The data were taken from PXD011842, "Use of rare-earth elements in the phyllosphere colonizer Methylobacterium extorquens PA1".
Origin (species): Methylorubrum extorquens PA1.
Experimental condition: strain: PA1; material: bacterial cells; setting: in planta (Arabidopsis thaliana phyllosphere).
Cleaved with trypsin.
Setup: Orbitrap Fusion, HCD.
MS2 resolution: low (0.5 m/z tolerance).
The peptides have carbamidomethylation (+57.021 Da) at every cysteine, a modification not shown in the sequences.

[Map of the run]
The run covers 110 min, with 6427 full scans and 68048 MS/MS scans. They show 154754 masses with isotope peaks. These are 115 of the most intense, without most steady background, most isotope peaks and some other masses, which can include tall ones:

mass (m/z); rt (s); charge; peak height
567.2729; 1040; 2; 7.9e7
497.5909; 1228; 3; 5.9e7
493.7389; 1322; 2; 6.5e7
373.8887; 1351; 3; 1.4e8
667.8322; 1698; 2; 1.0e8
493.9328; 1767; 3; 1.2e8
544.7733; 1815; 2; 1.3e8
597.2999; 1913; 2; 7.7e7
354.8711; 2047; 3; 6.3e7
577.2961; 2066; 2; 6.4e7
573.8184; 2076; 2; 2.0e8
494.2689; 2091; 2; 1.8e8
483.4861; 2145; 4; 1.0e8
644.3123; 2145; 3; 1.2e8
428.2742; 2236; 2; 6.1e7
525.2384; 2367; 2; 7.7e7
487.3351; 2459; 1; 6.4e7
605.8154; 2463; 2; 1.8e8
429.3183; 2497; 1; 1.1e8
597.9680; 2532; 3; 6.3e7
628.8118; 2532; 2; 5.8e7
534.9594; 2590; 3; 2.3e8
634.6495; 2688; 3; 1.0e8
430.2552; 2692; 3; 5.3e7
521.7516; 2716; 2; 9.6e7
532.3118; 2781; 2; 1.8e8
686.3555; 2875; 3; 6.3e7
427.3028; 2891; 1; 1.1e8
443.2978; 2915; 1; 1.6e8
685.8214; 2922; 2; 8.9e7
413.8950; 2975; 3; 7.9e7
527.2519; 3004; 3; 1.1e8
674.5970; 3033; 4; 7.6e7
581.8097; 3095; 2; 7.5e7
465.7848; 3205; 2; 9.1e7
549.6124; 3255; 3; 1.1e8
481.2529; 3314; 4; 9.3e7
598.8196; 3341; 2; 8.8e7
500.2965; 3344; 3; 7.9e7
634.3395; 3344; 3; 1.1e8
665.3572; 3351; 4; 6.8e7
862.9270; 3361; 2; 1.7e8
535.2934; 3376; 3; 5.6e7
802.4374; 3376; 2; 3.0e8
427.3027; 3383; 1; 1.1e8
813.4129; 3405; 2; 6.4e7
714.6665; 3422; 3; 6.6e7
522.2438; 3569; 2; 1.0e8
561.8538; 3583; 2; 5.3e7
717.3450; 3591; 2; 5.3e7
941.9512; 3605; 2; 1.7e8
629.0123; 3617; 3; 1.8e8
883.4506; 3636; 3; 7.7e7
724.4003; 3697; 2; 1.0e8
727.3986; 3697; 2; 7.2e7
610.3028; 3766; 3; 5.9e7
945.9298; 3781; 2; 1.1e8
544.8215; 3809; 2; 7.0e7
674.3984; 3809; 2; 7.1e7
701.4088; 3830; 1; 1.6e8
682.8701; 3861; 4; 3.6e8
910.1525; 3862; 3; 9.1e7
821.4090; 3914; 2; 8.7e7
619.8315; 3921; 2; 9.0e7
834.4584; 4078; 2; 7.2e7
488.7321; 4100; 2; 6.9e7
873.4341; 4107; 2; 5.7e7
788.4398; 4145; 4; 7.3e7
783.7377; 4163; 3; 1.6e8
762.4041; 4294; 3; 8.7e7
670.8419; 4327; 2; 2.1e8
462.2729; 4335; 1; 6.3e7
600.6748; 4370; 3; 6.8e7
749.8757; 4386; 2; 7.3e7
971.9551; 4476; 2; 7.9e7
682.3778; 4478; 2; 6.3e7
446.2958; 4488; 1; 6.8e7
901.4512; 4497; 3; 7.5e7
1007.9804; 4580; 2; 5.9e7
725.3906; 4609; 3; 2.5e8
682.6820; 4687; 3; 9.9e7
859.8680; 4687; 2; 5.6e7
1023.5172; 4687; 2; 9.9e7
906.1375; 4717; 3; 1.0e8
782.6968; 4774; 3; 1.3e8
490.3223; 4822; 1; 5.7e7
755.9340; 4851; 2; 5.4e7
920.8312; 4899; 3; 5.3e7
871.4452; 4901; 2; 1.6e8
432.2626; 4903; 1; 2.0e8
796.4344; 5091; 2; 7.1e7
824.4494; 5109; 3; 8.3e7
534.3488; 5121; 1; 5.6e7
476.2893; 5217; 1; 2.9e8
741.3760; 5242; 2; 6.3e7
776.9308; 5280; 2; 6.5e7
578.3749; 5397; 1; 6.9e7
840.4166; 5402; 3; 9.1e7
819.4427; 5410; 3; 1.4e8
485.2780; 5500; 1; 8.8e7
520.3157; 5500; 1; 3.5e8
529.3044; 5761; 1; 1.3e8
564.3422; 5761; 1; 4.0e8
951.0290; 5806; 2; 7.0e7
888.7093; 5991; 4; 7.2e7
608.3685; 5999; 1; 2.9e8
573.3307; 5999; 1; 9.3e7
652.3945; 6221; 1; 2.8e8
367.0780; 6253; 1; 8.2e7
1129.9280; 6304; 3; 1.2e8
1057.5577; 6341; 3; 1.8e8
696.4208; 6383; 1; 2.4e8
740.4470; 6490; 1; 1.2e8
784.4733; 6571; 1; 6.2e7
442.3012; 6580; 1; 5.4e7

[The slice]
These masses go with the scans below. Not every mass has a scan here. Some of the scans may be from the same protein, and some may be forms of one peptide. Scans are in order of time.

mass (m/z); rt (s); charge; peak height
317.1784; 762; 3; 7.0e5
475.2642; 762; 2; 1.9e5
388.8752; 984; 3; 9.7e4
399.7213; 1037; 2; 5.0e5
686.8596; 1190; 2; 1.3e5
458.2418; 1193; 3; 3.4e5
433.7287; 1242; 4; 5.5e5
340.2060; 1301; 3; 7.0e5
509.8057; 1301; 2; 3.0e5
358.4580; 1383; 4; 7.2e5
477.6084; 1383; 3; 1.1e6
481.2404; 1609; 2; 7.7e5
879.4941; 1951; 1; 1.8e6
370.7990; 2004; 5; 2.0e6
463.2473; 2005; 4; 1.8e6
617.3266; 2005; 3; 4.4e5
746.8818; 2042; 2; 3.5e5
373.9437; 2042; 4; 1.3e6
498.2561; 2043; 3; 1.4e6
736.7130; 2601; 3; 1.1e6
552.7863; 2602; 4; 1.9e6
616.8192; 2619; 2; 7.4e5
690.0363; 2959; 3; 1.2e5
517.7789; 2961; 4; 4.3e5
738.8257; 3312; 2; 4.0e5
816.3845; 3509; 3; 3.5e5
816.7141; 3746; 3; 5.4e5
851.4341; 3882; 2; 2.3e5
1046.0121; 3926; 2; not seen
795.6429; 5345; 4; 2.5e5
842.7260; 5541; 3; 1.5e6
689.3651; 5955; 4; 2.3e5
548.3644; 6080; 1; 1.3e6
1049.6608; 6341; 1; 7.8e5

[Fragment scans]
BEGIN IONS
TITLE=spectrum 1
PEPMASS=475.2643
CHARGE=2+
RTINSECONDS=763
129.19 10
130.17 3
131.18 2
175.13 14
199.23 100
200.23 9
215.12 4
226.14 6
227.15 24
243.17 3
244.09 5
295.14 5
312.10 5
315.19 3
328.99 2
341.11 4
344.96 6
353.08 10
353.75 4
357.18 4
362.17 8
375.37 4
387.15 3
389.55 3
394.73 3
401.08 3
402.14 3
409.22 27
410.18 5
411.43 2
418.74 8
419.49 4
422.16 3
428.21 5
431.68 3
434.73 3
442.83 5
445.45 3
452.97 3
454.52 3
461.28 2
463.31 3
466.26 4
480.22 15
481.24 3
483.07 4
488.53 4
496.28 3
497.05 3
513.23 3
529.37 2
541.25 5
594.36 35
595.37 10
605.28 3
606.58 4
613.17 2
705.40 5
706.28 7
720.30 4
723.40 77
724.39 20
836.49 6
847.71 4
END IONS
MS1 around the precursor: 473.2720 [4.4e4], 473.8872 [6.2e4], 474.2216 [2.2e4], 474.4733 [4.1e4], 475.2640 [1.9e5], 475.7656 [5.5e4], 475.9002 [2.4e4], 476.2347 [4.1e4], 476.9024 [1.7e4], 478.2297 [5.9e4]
Identified fragments: y1 +R (175.13), y2 +H (312.10), y3 +P (409.22), y4 +A (480.22), y5 +N (594.36), y6 +E (723.40), y6++ (362.17), y7 +I (836.49), b2 +LI (227.15), b5 +ENA (541.25), y2-NH3 (295.14), y6-H2O (705.40), y6-NH3 (706.28), y6-H2O++ (353.08), a2 (199.23), y3 13C (410.18), y4 13C (481.24), y5 13C (595.37), y6 13C (724.39)
Call: LIENAPHR
Probability correct: 0.99
Could also be: none

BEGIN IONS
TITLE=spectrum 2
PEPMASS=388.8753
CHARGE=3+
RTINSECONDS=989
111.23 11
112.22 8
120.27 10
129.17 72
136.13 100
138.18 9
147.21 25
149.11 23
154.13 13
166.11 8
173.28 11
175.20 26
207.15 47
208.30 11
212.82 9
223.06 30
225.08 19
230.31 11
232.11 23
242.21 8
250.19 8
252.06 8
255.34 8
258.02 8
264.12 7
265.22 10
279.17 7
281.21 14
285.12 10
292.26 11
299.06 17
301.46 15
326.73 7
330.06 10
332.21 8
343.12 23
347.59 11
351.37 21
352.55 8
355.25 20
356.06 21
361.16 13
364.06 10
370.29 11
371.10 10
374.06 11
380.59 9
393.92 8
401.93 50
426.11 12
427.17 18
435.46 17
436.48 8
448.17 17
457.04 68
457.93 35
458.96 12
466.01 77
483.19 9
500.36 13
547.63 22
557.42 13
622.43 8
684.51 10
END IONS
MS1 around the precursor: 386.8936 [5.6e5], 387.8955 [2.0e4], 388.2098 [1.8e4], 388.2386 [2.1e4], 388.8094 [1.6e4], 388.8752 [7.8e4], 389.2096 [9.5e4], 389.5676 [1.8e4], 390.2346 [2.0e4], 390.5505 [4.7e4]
Identified fragments: y1 +R (175.20), y2 +G (232.11), y3 +E (361.16), y6++ +ALR (351.37), y7++ +T (401.93), y8++ +Q (466.01), y9++ +Y (547.63), a2 (207.15), imm(Y) (136.13)
Call: AYQTALREGR
Probability correct: 0.99
Could also be: none

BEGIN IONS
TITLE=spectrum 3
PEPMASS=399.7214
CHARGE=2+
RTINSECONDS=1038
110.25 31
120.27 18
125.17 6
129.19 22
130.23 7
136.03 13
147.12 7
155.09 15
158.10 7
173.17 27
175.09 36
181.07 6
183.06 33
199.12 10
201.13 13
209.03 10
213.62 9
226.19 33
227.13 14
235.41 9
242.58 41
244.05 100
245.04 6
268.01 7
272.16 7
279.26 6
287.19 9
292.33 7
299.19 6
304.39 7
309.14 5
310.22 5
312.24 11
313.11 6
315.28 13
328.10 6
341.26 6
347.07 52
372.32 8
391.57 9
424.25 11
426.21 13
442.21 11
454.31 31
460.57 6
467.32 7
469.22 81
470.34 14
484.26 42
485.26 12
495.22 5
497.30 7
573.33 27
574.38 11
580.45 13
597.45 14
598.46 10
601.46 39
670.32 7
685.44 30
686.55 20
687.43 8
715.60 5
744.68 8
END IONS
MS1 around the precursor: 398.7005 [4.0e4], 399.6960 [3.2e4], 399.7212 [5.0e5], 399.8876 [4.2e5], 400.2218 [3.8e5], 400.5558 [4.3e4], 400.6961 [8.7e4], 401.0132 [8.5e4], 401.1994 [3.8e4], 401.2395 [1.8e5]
Identified fragments: y1 +K (147.12), y2 +P (244.05), y3 +A (315.28), y4 +G (372.32), y5 +P (469.22), y5++ (235.41), y7 +SE (685.44), b2 +LS (201.13), b5 +EPG (484.26), y1-H2O (129.19), y2-H2O (226.19), b2-H2O (183.06), b3-H2O (312.24), a2 (173.17), y5 13C (470.34), b5 13C (485.26)
Call: LSEPGAPK
Probability correct: 0.99
Could also be: none

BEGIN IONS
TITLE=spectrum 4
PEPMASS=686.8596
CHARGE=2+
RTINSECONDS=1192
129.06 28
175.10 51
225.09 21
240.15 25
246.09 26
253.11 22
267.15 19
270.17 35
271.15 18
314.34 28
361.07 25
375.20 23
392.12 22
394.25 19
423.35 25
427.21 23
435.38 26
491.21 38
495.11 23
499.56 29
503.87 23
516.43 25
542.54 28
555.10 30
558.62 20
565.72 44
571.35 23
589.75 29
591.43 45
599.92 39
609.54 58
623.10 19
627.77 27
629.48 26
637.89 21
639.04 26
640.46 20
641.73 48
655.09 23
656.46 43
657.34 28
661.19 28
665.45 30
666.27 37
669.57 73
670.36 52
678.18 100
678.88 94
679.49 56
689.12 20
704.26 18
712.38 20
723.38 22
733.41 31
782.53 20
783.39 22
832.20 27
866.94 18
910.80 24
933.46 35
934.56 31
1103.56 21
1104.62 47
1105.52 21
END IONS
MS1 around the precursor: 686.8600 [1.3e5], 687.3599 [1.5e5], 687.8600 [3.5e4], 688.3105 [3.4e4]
Identified fragments: y1 +R (175.10), y3 +CG (392.12), y5 +QA (591.43), y7 +AA (733.41), y9 +AE (933.46), y11 +AV (1103.56), b2 +IR (270.17), b6 (640.46), b8 +AA (782.53), b11++ +QAC (571.35), b12++ +G (599.92), y3-NH3 (375.20), b2-NH3 (253.11), b4-NH3 (423.35), precursor-H2O++ (678.18)
Call: IRAVAEAAQACGR
Probability correct: 0.99
Could also be: none

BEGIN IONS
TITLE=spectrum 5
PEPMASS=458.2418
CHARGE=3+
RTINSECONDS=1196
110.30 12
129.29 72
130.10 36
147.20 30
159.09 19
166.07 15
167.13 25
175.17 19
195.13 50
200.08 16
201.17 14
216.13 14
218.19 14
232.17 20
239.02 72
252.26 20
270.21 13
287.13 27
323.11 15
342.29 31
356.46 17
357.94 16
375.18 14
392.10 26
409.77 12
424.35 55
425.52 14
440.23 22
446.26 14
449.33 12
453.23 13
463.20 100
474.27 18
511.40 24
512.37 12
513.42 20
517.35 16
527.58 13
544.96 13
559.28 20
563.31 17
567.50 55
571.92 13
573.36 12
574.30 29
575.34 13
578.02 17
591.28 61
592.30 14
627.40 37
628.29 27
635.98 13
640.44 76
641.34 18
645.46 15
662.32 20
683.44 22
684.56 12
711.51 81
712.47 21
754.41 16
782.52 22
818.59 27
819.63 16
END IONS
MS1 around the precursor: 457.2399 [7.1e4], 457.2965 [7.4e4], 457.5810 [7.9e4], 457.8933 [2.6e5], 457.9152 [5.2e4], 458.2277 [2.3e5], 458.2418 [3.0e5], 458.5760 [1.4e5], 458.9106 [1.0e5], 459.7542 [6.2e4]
Same neutral mass as scan 4, at another charge and at about the same time. The peaks in common include that scan's b2, b6, b8, y1 and y5.
Identified fragments: y1 +R (175.17), y2 +G (232.17), y4 +AC (463.20), y5 +Q (591.28), y6 +A (662.32), b2 +IR (270.21), b5 +AVA (511.40), b6 +E (640.44), b7 +A (711.51), b7++ (356.46), b8 +A (782.52), y3-NH3 (375.18), y4-NH3 (446.26), y5-NH3 (574.30), y3 or b8++ (392.10), y5-NH3 13C (575.34), y5 13C (592.30), b6 13C (641.34), b7 13C (712.47)
Call: IRAVAEAAQACGR
Probability correct: 0.99
Could also be: none

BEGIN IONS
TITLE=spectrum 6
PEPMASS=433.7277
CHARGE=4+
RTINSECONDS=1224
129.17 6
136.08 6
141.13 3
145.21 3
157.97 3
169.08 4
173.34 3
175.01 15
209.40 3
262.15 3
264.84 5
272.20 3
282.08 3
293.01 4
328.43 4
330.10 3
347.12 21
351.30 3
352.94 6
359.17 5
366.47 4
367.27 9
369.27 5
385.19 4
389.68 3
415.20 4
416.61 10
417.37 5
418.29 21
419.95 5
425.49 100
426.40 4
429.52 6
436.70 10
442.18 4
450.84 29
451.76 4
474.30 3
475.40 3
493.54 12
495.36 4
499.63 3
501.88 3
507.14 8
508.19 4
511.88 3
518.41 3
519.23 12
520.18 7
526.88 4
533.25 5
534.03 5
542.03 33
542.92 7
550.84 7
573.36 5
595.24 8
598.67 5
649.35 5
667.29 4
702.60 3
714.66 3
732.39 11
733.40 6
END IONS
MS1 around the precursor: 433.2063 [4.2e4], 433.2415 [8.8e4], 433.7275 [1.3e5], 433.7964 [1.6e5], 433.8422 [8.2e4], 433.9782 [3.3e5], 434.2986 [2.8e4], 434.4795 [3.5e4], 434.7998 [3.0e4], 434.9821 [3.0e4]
Identified fragments: y1 +R (175.01), y3 +GD (347.12), y5 +TA (519.23), y8++ +ISL (416.61), b5 (595.24), b6 +H (732.39), b8++ +PA (450.84), b9++ +I (507.14), b2-H2O (169.08), b10-H2O++ (542.03), y4 or y12+++ (418.29), b6 13C (733.40)
Call: VSRHDHPAISLTAGDR
Probability correct: 0.99
Could also be: none

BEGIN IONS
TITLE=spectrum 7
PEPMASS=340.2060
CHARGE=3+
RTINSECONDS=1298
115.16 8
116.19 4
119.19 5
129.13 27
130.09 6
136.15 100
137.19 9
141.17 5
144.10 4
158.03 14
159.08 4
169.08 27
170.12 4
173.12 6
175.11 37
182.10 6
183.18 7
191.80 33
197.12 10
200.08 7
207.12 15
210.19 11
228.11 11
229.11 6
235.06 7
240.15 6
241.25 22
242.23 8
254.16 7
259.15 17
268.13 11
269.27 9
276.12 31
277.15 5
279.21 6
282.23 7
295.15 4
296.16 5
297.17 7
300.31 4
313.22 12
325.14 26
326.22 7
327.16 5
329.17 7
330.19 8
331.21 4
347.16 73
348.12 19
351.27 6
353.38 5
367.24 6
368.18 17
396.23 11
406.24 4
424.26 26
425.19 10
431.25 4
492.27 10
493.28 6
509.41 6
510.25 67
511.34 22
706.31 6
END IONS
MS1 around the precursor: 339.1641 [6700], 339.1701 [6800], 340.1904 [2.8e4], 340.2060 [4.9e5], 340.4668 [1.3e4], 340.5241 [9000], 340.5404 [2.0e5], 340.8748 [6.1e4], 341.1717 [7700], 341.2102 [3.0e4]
Identified fragments: y1 +R (175.11), y2 +T (276.12), y3 +A (347.16), y4 +Y (510.25), y6 +PV (706.31), b3 +IKA (313.22), b5 +PV (509.41), y1-NH3 (158.03), y2-NH3 (259.15), y3-H2O (329.17), y3-NH3 (330.19), b3-H2O (295.15), b4-NH3++ or b4-H2O++ (197.12), y4-H2O or b5-NH3 (492.27), imm(Y) (136.15), y4 13C (511.34)
Call: IKAPVYATR
Probability correct: 0.99
Could also be: none

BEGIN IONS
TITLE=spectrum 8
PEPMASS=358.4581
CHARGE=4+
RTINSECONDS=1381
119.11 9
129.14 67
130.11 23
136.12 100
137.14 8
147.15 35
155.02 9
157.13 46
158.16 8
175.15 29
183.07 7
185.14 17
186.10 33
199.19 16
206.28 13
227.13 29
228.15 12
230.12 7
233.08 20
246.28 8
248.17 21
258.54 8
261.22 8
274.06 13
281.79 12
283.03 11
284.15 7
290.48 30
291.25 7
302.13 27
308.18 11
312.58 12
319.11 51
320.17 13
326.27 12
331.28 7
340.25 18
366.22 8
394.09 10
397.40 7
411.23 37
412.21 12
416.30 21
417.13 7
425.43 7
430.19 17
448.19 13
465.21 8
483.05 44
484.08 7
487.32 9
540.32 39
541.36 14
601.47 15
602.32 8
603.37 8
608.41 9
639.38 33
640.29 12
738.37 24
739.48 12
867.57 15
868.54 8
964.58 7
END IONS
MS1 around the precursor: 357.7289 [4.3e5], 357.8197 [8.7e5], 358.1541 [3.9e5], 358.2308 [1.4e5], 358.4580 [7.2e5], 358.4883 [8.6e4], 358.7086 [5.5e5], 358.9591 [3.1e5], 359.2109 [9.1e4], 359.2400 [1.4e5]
Identified fragments: y1 +R (175.15), y3 +HV (411.23), y3++ (206.28), y4 +E (540.32), y5 +V (639.38), y6 +V (738.37), y7 +E (867.57), y8 +P (964.58), y8++ (483.05), y11+++ +PGK (416.30), b2 +LA (185.14), y7-H2O++ (425.43), a2 or y1-H2O (157.13), y3 13C (412.21), y4 13C (541.36), y5 13C (640.29), y6 13C (739.48), y7 13C (868.54)
Call: LAPGKPEVVEHVR
Probability correct: 0.99
Could also be: none

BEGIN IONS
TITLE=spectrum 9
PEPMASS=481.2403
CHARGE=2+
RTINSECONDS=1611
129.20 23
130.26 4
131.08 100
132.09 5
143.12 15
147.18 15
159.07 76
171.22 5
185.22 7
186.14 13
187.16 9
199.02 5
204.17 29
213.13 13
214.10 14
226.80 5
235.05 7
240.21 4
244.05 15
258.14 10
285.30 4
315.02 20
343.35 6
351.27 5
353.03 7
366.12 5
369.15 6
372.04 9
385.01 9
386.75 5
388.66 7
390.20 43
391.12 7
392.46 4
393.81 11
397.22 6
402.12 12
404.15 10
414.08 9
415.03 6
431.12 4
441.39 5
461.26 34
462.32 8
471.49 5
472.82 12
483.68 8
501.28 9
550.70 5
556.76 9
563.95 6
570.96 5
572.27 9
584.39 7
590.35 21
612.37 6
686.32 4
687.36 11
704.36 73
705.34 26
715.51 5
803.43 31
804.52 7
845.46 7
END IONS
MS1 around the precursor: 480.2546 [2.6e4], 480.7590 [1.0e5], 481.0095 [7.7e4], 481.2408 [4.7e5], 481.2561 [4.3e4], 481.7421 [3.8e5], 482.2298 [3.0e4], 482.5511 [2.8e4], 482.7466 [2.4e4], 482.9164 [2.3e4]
Identified fragments: y1 +K (147.18), y2 +G (204.17), y3 +W (390.20), y4 +A (461.26), y5 +E (590.35), y6 +N (704.36), y7 +V (803.43), b3 +SAV (258.14), b5 +NE (501.28), b6 +A (572.27), y1-H2O (129.20), y2-H2O (186.14), y6-H2O (686.32), y6-NH3 (687.36), b3-H2O (240.21), a2 (131.08), y3 13C (391.12), y4 13C (462.32), y6 13C (705.34), y7 13C (804.52)
Call: SAVNEAWGK
Probability correct: 0.99
Could also be: none

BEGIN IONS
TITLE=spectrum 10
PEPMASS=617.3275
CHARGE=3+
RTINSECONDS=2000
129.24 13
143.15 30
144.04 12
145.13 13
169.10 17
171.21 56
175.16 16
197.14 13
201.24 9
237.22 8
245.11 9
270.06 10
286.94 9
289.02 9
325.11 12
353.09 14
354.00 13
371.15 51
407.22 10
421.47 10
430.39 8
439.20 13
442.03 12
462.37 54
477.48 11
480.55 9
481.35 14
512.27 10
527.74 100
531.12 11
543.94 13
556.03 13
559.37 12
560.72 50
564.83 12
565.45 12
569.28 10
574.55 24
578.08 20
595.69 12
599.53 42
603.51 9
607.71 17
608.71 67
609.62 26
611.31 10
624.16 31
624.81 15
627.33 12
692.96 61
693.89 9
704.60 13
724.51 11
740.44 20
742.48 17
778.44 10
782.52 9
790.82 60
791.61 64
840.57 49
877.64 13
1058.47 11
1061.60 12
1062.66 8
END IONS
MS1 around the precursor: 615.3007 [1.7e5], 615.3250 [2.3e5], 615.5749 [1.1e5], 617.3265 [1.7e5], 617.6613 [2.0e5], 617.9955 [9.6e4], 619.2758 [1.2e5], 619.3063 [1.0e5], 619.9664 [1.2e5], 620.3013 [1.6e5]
Identified fragments: y1 +R (175.16), y4 +EHA (512.27), y5 +D (627.33), y6 +L (740.44), y7 +H (877.64), y9 +AL (1061.60), y11++ +GE (624.16), y12++ +H (692.96), y12+++ (462.37), y13++ +V (742.48), y14++ +P (790.82), y14+++ (527.74), y15++ +V (840.57), y15+++ (560.72), b2 +AV (171.21), b3 +V (270.06), b11++ (556.03), a2 (143.15), b11+++ or y6++ (371.15), b6 or b12-H2O++ (603.51), y9 13C (1062.66)
Call: AVVPVHGEALHLDEHAR
Probability correct: 0.99
Could also be: none

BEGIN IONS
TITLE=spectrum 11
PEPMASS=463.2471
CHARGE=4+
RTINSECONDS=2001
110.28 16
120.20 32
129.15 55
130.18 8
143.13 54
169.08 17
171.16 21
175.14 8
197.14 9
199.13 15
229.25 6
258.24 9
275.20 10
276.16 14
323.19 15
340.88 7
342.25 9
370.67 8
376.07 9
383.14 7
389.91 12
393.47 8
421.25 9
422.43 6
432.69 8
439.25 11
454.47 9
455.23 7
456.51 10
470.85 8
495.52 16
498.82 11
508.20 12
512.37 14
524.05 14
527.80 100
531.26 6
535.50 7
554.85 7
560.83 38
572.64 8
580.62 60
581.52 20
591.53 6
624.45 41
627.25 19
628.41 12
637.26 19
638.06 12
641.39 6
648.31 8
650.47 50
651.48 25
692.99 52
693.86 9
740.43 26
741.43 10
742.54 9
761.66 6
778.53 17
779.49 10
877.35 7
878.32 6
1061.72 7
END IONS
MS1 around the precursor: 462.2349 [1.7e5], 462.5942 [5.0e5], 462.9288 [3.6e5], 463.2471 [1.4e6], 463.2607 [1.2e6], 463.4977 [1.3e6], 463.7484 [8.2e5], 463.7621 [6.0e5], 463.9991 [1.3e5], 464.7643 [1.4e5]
The same neutral mass as scan 10, at another charge and at about the same time. The peaks in common include scan 10's y5, y6, y7, y9, y11++, y12++, y14+++ and y15+++.
Identified fragments: y1 +R (175.14), y3 +HA (383.14), y4 +E (512.37), y5 +D (627.25), y6 +L (740.43), y7 +H (877.35), y7++ (439.25), y9 +AL (1061.72), y9++ (531.26), y11++ +GE (624.45), y12++ +H (692.99), y14+++ +PV (527.80), y15+++ +V (560.83), b2 +AV (171.16), y2-NH3 (229.25), a2 (143.13), imm(H) (110.28), y6 13C (741.43)
Call: AVVPVHGEALHLDEHAR
Probability correct: 0.99
Could also be: none

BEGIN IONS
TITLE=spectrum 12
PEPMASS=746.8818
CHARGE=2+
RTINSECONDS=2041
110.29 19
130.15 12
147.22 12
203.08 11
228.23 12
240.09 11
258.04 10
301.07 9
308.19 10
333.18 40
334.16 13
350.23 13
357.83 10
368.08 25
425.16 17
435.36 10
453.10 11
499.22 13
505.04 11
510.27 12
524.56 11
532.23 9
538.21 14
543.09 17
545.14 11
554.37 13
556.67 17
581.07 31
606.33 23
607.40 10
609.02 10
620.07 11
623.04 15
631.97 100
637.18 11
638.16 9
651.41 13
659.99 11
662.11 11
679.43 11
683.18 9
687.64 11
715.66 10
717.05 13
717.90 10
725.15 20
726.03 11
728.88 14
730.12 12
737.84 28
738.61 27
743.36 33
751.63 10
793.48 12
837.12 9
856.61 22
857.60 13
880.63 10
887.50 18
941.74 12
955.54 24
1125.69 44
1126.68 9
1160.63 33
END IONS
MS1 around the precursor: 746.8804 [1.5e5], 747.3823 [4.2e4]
Identified fragments: y1 +K (147.22), y2 +W (333.18), y5 +TGD (606.33), y6 +H (743.36), y8 +VL (955.54), y10 +GL (1125.69), y11++ +H (631.97), b3 +TEH (368.08), b4 +G (425.16), b5 +L (538.21), b8 +VLH (887.50), b11 +TGD (1160.63), b11++ (581.07), y1-NH3 (130.15), b3-H2O (350.23), a2 (203.08), a5 (510.27), precursor-H2O++ (737.84), y5 13C (607.40), y10 13C (1126.68)
Call: TEHGLVLHTGDWK
Probability correct: 0.99
Could also be: none

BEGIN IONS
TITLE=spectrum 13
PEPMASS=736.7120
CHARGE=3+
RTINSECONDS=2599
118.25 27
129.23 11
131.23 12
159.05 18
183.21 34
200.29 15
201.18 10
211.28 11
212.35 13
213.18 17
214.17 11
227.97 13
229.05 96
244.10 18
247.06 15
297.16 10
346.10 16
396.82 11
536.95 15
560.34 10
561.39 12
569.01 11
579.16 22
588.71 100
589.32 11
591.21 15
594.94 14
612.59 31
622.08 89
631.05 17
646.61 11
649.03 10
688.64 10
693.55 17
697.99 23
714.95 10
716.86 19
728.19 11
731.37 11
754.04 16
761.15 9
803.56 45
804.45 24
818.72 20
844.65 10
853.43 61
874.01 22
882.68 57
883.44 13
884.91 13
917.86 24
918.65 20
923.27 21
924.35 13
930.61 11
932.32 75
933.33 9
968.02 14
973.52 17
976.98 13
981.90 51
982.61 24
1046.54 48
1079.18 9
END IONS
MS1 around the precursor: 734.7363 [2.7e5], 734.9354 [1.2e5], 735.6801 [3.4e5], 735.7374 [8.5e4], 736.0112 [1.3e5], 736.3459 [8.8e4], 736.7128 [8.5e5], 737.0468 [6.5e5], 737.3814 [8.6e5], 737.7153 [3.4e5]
Identified fragments: y1 +V (118.25), y2 +E (247.06), y3 +V (346.10), b16++ (882.68), b16+++ (588.71), b17++ +V (932.32), b17+++ (622.08), b18++ +V (981.90), b15++ or y14++ (818.72)
Call: SAVNEAWGKKPACHVQVVEV
Probability correct: 0.90
Could also be: none

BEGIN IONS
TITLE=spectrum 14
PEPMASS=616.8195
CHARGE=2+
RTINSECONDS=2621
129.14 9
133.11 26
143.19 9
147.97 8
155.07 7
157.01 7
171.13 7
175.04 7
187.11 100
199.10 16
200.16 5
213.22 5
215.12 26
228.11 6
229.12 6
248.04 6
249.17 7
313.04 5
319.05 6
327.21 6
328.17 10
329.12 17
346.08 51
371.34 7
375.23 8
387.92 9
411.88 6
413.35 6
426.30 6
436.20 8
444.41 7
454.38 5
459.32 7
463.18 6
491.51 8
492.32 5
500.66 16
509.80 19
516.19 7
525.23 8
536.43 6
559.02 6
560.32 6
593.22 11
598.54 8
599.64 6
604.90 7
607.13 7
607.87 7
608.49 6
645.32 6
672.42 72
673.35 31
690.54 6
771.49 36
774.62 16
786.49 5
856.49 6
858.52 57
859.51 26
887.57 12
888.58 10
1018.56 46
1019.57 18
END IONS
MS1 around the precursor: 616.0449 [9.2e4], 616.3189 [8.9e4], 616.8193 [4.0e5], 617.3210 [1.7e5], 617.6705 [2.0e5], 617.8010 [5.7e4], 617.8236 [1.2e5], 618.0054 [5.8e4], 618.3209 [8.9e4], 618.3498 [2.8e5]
Identified fragments: y1 +E (147.97), y2 +T (249.17), y3 +P (346.08), y4 +I (459.32), y6 +GR (672.42), y7 +V (771.49), y8 +S (858.52), y9 +C (1018.56), y9++ (509.80), b2 +TL (215.12), b3 +C (375.23), b7++ (387.92), b8 +I (887.57), y3-H2O (328.17), a2 (187.11), precursor-H2O++ (607.87), y6 13C (673.35), y8 13C (859.51), y9 13C (1019.57)
Call: TLCSVGRIPTE
Probability correct: 0.99
Could also be: none

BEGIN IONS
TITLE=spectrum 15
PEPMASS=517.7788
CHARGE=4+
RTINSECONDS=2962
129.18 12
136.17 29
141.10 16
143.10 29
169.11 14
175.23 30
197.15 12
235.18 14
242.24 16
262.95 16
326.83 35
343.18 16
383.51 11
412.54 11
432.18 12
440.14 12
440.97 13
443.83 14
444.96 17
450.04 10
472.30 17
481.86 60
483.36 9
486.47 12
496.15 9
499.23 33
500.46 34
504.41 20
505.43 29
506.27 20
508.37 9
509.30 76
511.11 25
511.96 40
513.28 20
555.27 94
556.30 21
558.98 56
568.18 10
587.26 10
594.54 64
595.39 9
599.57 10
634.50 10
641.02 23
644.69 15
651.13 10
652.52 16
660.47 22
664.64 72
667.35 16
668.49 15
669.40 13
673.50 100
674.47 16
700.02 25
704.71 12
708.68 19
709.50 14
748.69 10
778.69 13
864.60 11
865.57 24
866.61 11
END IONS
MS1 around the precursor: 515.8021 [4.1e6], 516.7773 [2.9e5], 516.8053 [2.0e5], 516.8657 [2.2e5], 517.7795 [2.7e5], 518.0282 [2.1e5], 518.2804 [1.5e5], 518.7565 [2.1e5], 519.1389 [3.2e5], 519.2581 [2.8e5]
Identified fragments: y1 +R (175.23), y4 +PAE (472.30), y7++ +LRF (444.96), y8++ +E (509.30), y9++ +V (558.98), y10++ +A (594.54), y12++ +GT (673.50), b4 (440.14), b5 +D (555.27), b6 +P (652.52), b6++ (326.83), b5 13C (556.30)
Call: VRPSDPAGTAVELRFPAER
Probability correct: 0.99
Could also be: none

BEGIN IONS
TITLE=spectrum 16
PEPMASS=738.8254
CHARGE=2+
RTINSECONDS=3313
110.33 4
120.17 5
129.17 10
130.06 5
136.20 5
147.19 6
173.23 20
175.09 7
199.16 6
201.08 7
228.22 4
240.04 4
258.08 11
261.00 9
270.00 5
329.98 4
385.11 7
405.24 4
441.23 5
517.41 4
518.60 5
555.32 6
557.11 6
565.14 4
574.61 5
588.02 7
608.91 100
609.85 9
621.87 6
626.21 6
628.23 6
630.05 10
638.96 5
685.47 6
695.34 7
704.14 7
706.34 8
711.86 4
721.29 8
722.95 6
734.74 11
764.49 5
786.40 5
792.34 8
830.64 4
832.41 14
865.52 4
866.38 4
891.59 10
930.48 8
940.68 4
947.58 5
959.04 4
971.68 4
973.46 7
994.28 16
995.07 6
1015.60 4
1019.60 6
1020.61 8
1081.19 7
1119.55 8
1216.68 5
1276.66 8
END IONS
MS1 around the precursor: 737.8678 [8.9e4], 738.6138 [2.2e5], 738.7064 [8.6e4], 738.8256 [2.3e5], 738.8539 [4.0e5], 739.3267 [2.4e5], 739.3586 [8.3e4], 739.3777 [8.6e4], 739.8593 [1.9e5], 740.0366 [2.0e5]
Identified fragments: y1 +R (175.09), y3 +TE (405.24), y6 +WQL (832.41), y7 +D (947.58), y9 +GD (1119.55), y10 +P (1216.68), y10++ (608.91), b2 +ME (261.00), y7-NH3 (930.48)
Call: MEPGDDWQLTER
Probability correct: 0.99
Could also be: none

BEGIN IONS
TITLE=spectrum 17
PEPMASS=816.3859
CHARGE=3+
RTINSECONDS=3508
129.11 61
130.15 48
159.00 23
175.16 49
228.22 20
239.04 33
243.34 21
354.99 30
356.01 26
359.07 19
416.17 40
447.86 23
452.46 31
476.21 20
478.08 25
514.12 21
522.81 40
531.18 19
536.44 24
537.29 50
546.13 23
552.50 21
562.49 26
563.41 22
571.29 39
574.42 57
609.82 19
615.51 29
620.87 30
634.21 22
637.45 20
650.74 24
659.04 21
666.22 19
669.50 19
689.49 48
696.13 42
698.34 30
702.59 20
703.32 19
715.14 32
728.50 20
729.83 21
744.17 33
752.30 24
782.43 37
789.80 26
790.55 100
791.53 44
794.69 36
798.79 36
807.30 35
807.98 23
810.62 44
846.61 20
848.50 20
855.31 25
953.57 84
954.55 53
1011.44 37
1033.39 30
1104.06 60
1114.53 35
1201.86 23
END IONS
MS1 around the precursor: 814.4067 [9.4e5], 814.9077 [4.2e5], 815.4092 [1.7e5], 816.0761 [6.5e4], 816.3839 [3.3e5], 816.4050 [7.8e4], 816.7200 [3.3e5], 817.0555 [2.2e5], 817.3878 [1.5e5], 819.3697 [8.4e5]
Identified fragments: y1 +R (175.16), y6 (574.42), y7 +D (689.49), y8 +T (790.55), y9 +Y (953.57), b4++ (239.04), b7 +QQN (846.61), b8++ +G (452.46), b11-H2O++ (615.51), b12-H2O++ (659.04), precursor-H2O+++ (810.62), y8 13C (791.53), y9 13C (954.55)
Call: KSFIQQNGWSASCYTDSAGALR
Probability correct: 0.90
Could also be: none

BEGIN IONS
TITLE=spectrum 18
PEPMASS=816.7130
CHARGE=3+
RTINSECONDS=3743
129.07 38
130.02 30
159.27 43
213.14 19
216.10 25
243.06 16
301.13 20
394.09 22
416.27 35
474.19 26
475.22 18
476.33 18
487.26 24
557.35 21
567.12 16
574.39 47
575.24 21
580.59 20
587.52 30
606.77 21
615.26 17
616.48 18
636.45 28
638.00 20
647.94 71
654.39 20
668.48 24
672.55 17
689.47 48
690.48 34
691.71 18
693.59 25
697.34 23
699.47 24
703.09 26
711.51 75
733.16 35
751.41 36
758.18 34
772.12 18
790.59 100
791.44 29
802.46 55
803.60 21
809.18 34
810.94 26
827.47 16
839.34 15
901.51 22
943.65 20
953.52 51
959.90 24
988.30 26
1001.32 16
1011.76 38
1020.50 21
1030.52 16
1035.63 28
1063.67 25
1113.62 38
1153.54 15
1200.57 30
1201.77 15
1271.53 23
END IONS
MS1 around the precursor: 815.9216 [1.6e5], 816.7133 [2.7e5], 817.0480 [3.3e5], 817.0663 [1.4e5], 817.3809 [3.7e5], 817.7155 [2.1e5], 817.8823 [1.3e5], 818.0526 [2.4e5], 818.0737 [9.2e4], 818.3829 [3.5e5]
Against scan 17, this peptide measures about 0.98 Da heavier. Shared peaks include that scan's y6, y7, y8 and y9.
Identified fragments: y4 (416.27), y5 +A (487.26), y6 +S (574.39), y7 +D (689.47), y8 +T (790.59), y9 +Y (953.52), y10 +C (1113.62), y11 +S (1200.57), y12 +A (1271.53), y12++ (636.45), b2 +KS (216.10), b12++ (668.48), y6-NH3 or y10++ (557.35), precursor-H2O+++ (810.94), imm(W) (159.27), y6 13C (575.24), y8 13C (791.44)
Call: KSFIQQN[Deamidated]GWSASCYTDSAGALR
Probability correct: 0.75
Could also be: KSFIQQ[Deamidated]NGWSASCYTDSAGALR (0.10); KSFIQ[Deamidated]QNGWSASCYTDSAGALR (0.10)
The doubt is over which residue is modified.

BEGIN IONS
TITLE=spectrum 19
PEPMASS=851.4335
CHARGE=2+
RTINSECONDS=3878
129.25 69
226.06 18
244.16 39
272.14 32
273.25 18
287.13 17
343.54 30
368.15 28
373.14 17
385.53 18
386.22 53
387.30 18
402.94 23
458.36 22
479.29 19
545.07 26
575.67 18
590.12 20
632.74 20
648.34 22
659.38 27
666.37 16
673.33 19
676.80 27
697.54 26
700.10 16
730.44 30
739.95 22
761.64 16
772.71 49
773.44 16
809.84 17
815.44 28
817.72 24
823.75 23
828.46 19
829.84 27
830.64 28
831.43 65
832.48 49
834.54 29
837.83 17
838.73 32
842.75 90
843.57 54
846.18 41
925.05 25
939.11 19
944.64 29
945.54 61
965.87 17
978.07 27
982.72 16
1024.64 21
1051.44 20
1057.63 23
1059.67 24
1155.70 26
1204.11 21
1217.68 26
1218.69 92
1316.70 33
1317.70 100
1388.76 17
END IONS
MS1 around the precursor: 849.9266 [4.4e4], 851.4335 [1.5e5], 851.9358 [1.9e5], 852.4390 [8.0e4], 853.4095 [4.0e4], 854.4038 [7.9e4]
Identified fragments: y2 +PR (272.14), y4 +GE (458.36), y6 +SQ (673.33), y8 +TG (831.43), y10 +LL (1057.63), y11 +C (1217.68), y12 +V (1316.70), b2 +DK[Carbamyl] (287.13), b3 +V (386.22), b3-H2O (368.15), y7 or a6 (730.44), precursor-H2O++ (842.75), b3 13C (387.30)
Call: DK[Carbamyl]VVCLLTGSQGEPR
Probability correct: 0.20
Could also be: [Carbamyl]-DKVVCLLTGSQGEPR (0.05); anything else (0.75)
The doubt is over which residue is modified.

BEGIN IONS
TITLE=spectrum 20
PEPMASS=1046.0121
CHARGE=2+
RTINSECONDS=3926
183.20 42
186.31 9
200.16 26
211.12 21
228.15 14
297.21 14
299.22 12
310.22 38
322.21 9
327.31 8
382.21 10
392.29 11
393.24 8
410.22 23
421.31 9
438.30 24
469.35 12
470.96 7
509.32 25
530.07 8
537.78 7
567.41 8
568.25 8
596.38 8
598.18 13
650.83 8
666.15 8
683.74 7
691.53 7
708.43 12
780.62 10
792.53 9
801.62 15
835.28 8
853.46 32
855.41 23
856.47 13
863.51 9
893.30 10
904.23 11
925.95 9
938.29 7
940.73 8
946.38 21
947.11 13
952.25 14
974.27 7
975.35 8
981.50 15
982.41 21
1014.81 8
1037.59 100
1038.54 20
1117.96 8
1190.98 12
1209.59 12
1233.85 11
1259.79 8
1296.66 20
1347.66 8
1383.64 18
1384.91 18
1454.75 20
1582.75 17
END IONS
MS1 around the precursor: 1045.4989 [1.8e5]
Identified fragments: y2 +FR (322.21), y3 +F (469.35), y4 +E (598.18), y7 +PSA (853.46), y11 (1209.59), y12 +S (1296.66), y13 +S (1383.64), y14 +A (1454.75), y15 +Q (1582.75), b2 +AQ (200.16), b3 +P (297.21), b4 +I (410.22), b5 +V (509.32), b7 +QA (708.43), b2-NH3 (183.20), b4-H2O (392.29), b7-NH3 (691.53), a4 (382.21)
Call: AQPIVQASSGDPSPSAEFFR
Probability correct: 0.99
Could also be: none

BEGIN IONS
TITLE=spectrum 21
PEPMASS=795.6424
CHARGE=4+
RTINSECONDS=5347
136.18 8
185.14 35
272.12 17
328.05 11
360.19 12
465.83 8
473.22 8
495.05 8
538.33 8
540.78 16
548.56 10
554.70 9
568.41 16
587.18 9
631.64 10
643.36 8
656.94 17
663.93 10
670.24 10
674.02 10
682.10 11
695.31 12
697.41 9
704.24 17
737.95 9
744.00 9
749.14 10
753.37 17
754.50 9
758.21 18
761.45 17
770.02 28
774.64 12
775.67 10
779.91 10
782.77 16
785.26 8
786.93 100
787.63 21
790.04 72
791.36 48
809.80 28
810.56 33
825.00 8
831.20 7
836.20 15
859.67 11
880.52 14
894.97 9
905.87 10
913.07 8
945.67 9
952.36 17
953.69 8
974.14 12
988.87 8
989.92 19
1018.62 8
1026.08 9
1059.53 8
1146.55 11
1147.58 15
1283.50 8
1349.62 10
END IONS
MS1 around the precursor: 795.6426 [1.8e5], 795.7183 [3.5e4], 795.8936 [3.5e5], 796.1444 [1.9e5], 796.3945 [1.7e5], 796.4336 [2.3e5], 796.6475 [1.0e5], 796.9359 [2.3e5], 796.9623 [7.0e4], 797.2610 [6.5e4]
Identified fragments: y2 +PR (272.12), y7 (859.67), y8++ +E (495.05), y9 +A (1059.53), y10 +S (1146.55), y13++ +DFL (761.45), y14++ +P (809.80), y26+++ (989.92), a2 (185.14), b3 or b6++ (328.05), y16++ or y23+++ (894.97), precursor-H2O++++ (791.36), imm(Y) (136.18)
Call: VIDVARECGYLDGLPDFLSAESYSHIPR
Probability correct: 0.90
Could also be: none

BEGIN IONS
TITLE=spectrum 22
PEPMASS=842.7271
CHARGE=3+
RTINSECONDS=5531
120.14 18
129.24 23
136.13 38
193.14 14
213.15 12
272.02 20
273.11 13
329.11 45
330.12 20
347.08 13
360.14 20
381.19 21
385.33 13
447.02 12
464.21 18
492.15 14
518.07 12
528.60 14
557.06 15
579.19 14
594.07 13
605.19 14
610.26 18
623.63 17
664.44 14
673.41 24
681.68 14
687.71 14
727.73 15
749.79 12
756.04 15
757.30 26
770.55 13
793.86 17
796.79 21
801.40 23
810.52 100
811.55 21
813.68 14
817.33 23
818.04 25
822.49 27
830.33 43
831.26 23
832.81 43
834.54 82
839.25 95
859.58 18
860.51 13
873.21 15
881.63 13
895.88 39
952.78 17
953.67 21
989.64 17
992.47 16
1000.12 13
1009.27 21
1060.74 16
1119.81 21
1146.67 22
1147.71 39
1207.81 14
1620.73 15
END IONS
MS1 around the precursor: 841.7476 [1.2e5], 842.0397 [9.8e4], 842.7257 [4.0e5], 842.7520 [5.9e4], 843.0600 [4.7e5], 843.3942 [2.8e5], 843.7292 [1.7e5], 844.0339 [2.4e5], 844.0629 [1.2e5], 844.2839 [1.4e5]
Identified fragments: y3 +IPR (385.33), y3++ (193.14), y7 (859.58), y10 +SAE (1146.67), y17++ (952.78), y18++ +L (1009.27), y19+++ +Y (727.73), b3 +ECG (347.08), b15++ (834.54), y18-H2O++ (1000.12), b3-H2O (329.11), b4-H2O (492.15), b5-H2O (605.19), y2 or b2-H2O (272.02), imm(F) (120.14), imm(Y) (136.13), y7 13C (860.51)
Call: ECGYLDGLPDFLSAESYSHIPR
Probability correct: 0.90
Could also be: none

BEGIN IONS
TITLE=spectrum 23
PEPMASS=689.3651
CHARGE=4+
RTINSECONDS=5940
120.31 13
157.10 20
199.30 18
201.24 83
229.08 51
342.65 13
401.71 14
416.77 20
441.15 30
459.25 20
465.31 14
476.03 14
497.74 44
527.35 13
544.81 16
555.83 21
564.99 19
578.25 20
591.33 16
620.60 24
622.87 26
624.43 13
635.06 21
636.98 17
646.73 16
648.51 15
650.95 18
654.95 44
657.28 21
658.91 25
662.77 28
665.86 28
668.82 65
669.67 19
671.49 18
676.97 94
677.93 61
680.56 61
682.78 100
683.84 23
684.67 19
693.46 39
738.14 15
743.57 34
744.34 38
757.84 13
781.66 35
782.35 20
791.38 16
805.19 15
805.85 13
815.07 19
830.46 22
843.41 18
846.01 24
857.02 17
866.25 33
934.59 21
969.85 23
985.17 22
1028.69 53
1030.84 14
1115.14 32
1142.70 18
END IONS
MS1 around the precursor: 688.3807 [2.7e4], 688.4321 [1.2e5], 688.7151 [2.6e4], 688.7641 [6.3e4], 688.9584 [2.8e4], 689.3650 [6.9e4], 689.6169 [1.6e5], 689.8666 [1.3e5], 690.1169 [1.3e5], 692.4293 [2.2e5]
Identified fragments: y9 (1028.69), y14++ (830.46), y15++ +A (866.25), y16++ +H (934.59), y19++ +FIT (1115.14), y20+++ +I (781.66), y21+++ +A (805.19), b2 +DL (229.08), y1-H2O (157.10), a2 (201.24), imm(F) (120.31)
Call: DLLAIFITHAHEDHIGAISELWPR
Probability correct: 0.90
Could also be: none

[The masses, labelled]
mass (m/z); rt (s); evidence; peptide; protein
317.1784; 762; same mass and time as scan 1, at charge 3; LIENAPHR; Putative hydrolase, metallo-beta-lactamase superfamily (A0A1P8QJK5)
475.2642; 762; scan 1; LIENAPHR; Putative hydrolase, metallo-beta-lactamase superfamily (A0A1P8QJK5)
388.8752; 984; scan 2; AYQTALREGR; Uncharacterized protein (A0AAX3WH19)
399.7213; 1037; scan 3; LSEPGAPK; Putative hydrolase, metallo-beta-lactamase superfamily (A0A1P8QJK5)
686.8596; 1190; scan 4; IRAVAEAAQACGR; Putative hydrolase, metallo-beta-lactamase superfamily (A0A1P8QJK5)
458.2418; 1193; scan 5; IRAVAEAAQACGR; Putative hydrolase, metallo-beta-lactamase superfamily (A0A1P8QJK5)
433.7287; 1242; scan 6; VSRHDHPAISLTAGDR; Putative hydrolase, metallo-beta-lactamase superfamily (A0A1P8QJK5)
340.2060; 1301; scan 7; IKAPVYATR; Putative hydrolase, metallo-beta-lactamase superfamily (A0A1P8QJK5)
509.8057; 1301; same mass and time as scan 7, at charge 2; IKAPVYATR; Putative hydrolase, metallo-beta-lactamase superfamily (A0A1P8QJK5)
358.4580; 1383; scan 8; LAPGKPEVVEHVR; Putative hydrolase, metallo-beta-lactamase superfamily (A0A1P8QJK5)
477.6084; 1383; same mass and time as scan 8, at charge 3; LAPGKPEVVEHVR; Putative hydrolase, metallo-beta-lactamase superfamily (A0A1P8QJK5)
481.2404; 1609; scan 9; SAVNEAWGK; Putative hydrolase, metallo-beta-lactamase superfamily (A0A1P8QJK5)
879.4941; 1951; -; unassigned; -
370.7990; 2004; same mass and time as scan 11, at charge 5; AVVPVHGEALHLDEHAR; Putative hydrolase, metallo-beta-lactamase superfamily (A0A1P8QJK5)
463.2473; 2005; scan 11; AVVPVHGEALHLDEHAR; Putative hydrolase, metallo-beta-lactamase superfamily (A0A1P8QJK5)
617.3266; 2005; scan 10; AVVPVHGEALHLDEHAR; Putative hydrolase, metallo-beta-lactamase superfamily (A0A1P8QJK5)
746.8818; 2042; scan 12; TEHGLVLHTGDWK; Putative hydrolase, metallo-beta-lactamase superfamily (A0A1P8QJK5)
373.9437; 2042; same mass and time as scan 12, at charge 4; TEHGLVLHTGDWK; Putative hydrolase, metallo-beta-lactamase superfamily (A0A1P8QJK5)
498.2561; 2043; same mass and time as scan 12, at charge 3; TEHGLVLHTGDWK; Putative hydrolase, metallo-beta-lactamase superfamily (A0A1P8QJK5)
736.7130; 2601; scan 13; SAVNEAWGKKPACHVQVVEV; Putative hydrolase, metallo-beta-lactamase superfamily (A0A1P8QJK5)
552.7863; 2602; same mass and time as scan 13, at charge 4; SAVNEAWGKKPACHVQVVEV; Putative hydrolase, metallo-beta-lactamase superfamily (A0A1P8QJK5)
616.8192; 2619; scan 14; TLCSVGRIPTE; Uncharacterized protein (A0AAX3WH19)
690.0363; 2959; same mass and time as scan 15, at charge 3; VRPSDPAGTAVELRFPAER; Histidine kinase putative HK, ATPase and sensory PAS domain (A0A2N9ANY0)
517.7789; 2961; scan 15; VRPSDPAGTAVELRFPAER; Histidine kinase putative HK, ATPase and sensory PAS domain (A0A2N9ANY0)
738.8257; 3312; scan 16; MEPGDDWQLTER; Histidine kinase putative HK, ATPase and sensory PAS domain (A0A2N9ANY0)
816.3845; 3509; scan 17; KSFIQQNGWSASCYTDSAGALR; Uncharacterized protein (A0AAX3WH19)
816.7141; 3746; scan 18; KSFIQQN[Deamidated]GWSASCYTDSAGALR (site uncertain); Uncharacterized protein (A0AAX3WH19)
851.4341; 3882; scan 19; DK[Carbamyl]VVCLLTGSQGEPR (only a guess); Putative hydrolase, metallo-beta-lactamase superfamily (A0A1P8QJK5), if the peptide is right
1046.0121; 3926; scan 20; AQPIVQASSGDPSPSAEFFR; Uncharacterized protein (A0AAX3WH19)
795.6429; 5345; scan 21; VIDVARECGYLDGLPDFLSAESYSHIPR; Putative hydrolase, metallo-beta-lactamase superfamily (A0A1P8QJK5)
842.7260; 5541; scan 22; ECGYLDGLPDFLSAESYSHIPR; Putative hydrolase, metallo-beta-lactamase superfamily (A0A1P8QJK5)
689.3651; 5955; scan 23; DLLAIFITHAHEDHIGAISELWPR; Putative hydrolase, metallo-beta-lactamase superfamily (A0A1P8QJK5)
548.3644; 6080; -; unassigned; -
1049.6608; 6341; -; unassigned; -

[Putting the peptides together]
- Scans 1, 3, 4, 5, 6, 7, 8, 9, 10, 11, 12, 13, 21, 22 and 23: 13 peptides of Putative hydrolase, metallo-beta-lactamase superfamily (KEC54_06100, A0A1P8QJK5, Methylorubrum extorquens). These scans cover residues 70-102, 113-120, 158-170, 223-230, 243-255, 267-294, 315-330, 389-405, 426-438 and 538-557 of its 557 residues. Scan 19 may belong here too.
- Scans 2, 14, 17, 18 and 20: 4 peptides of Uncharacterized protein (KEC54_04380, A0AAX3WH19, Methylorubrum extorquens). These scans cover residues 61-80 and 104-146 of its 146 residues.
- Scans 15 and 16: 2 peptides of Histidine kinase putative HK, ATPase and sensory PAS domain (TK0001_2444, A0A2N9ANY0, Methylorubrum extorquens). These scans cover residues 1-12 and 333-351 of its 354 residues.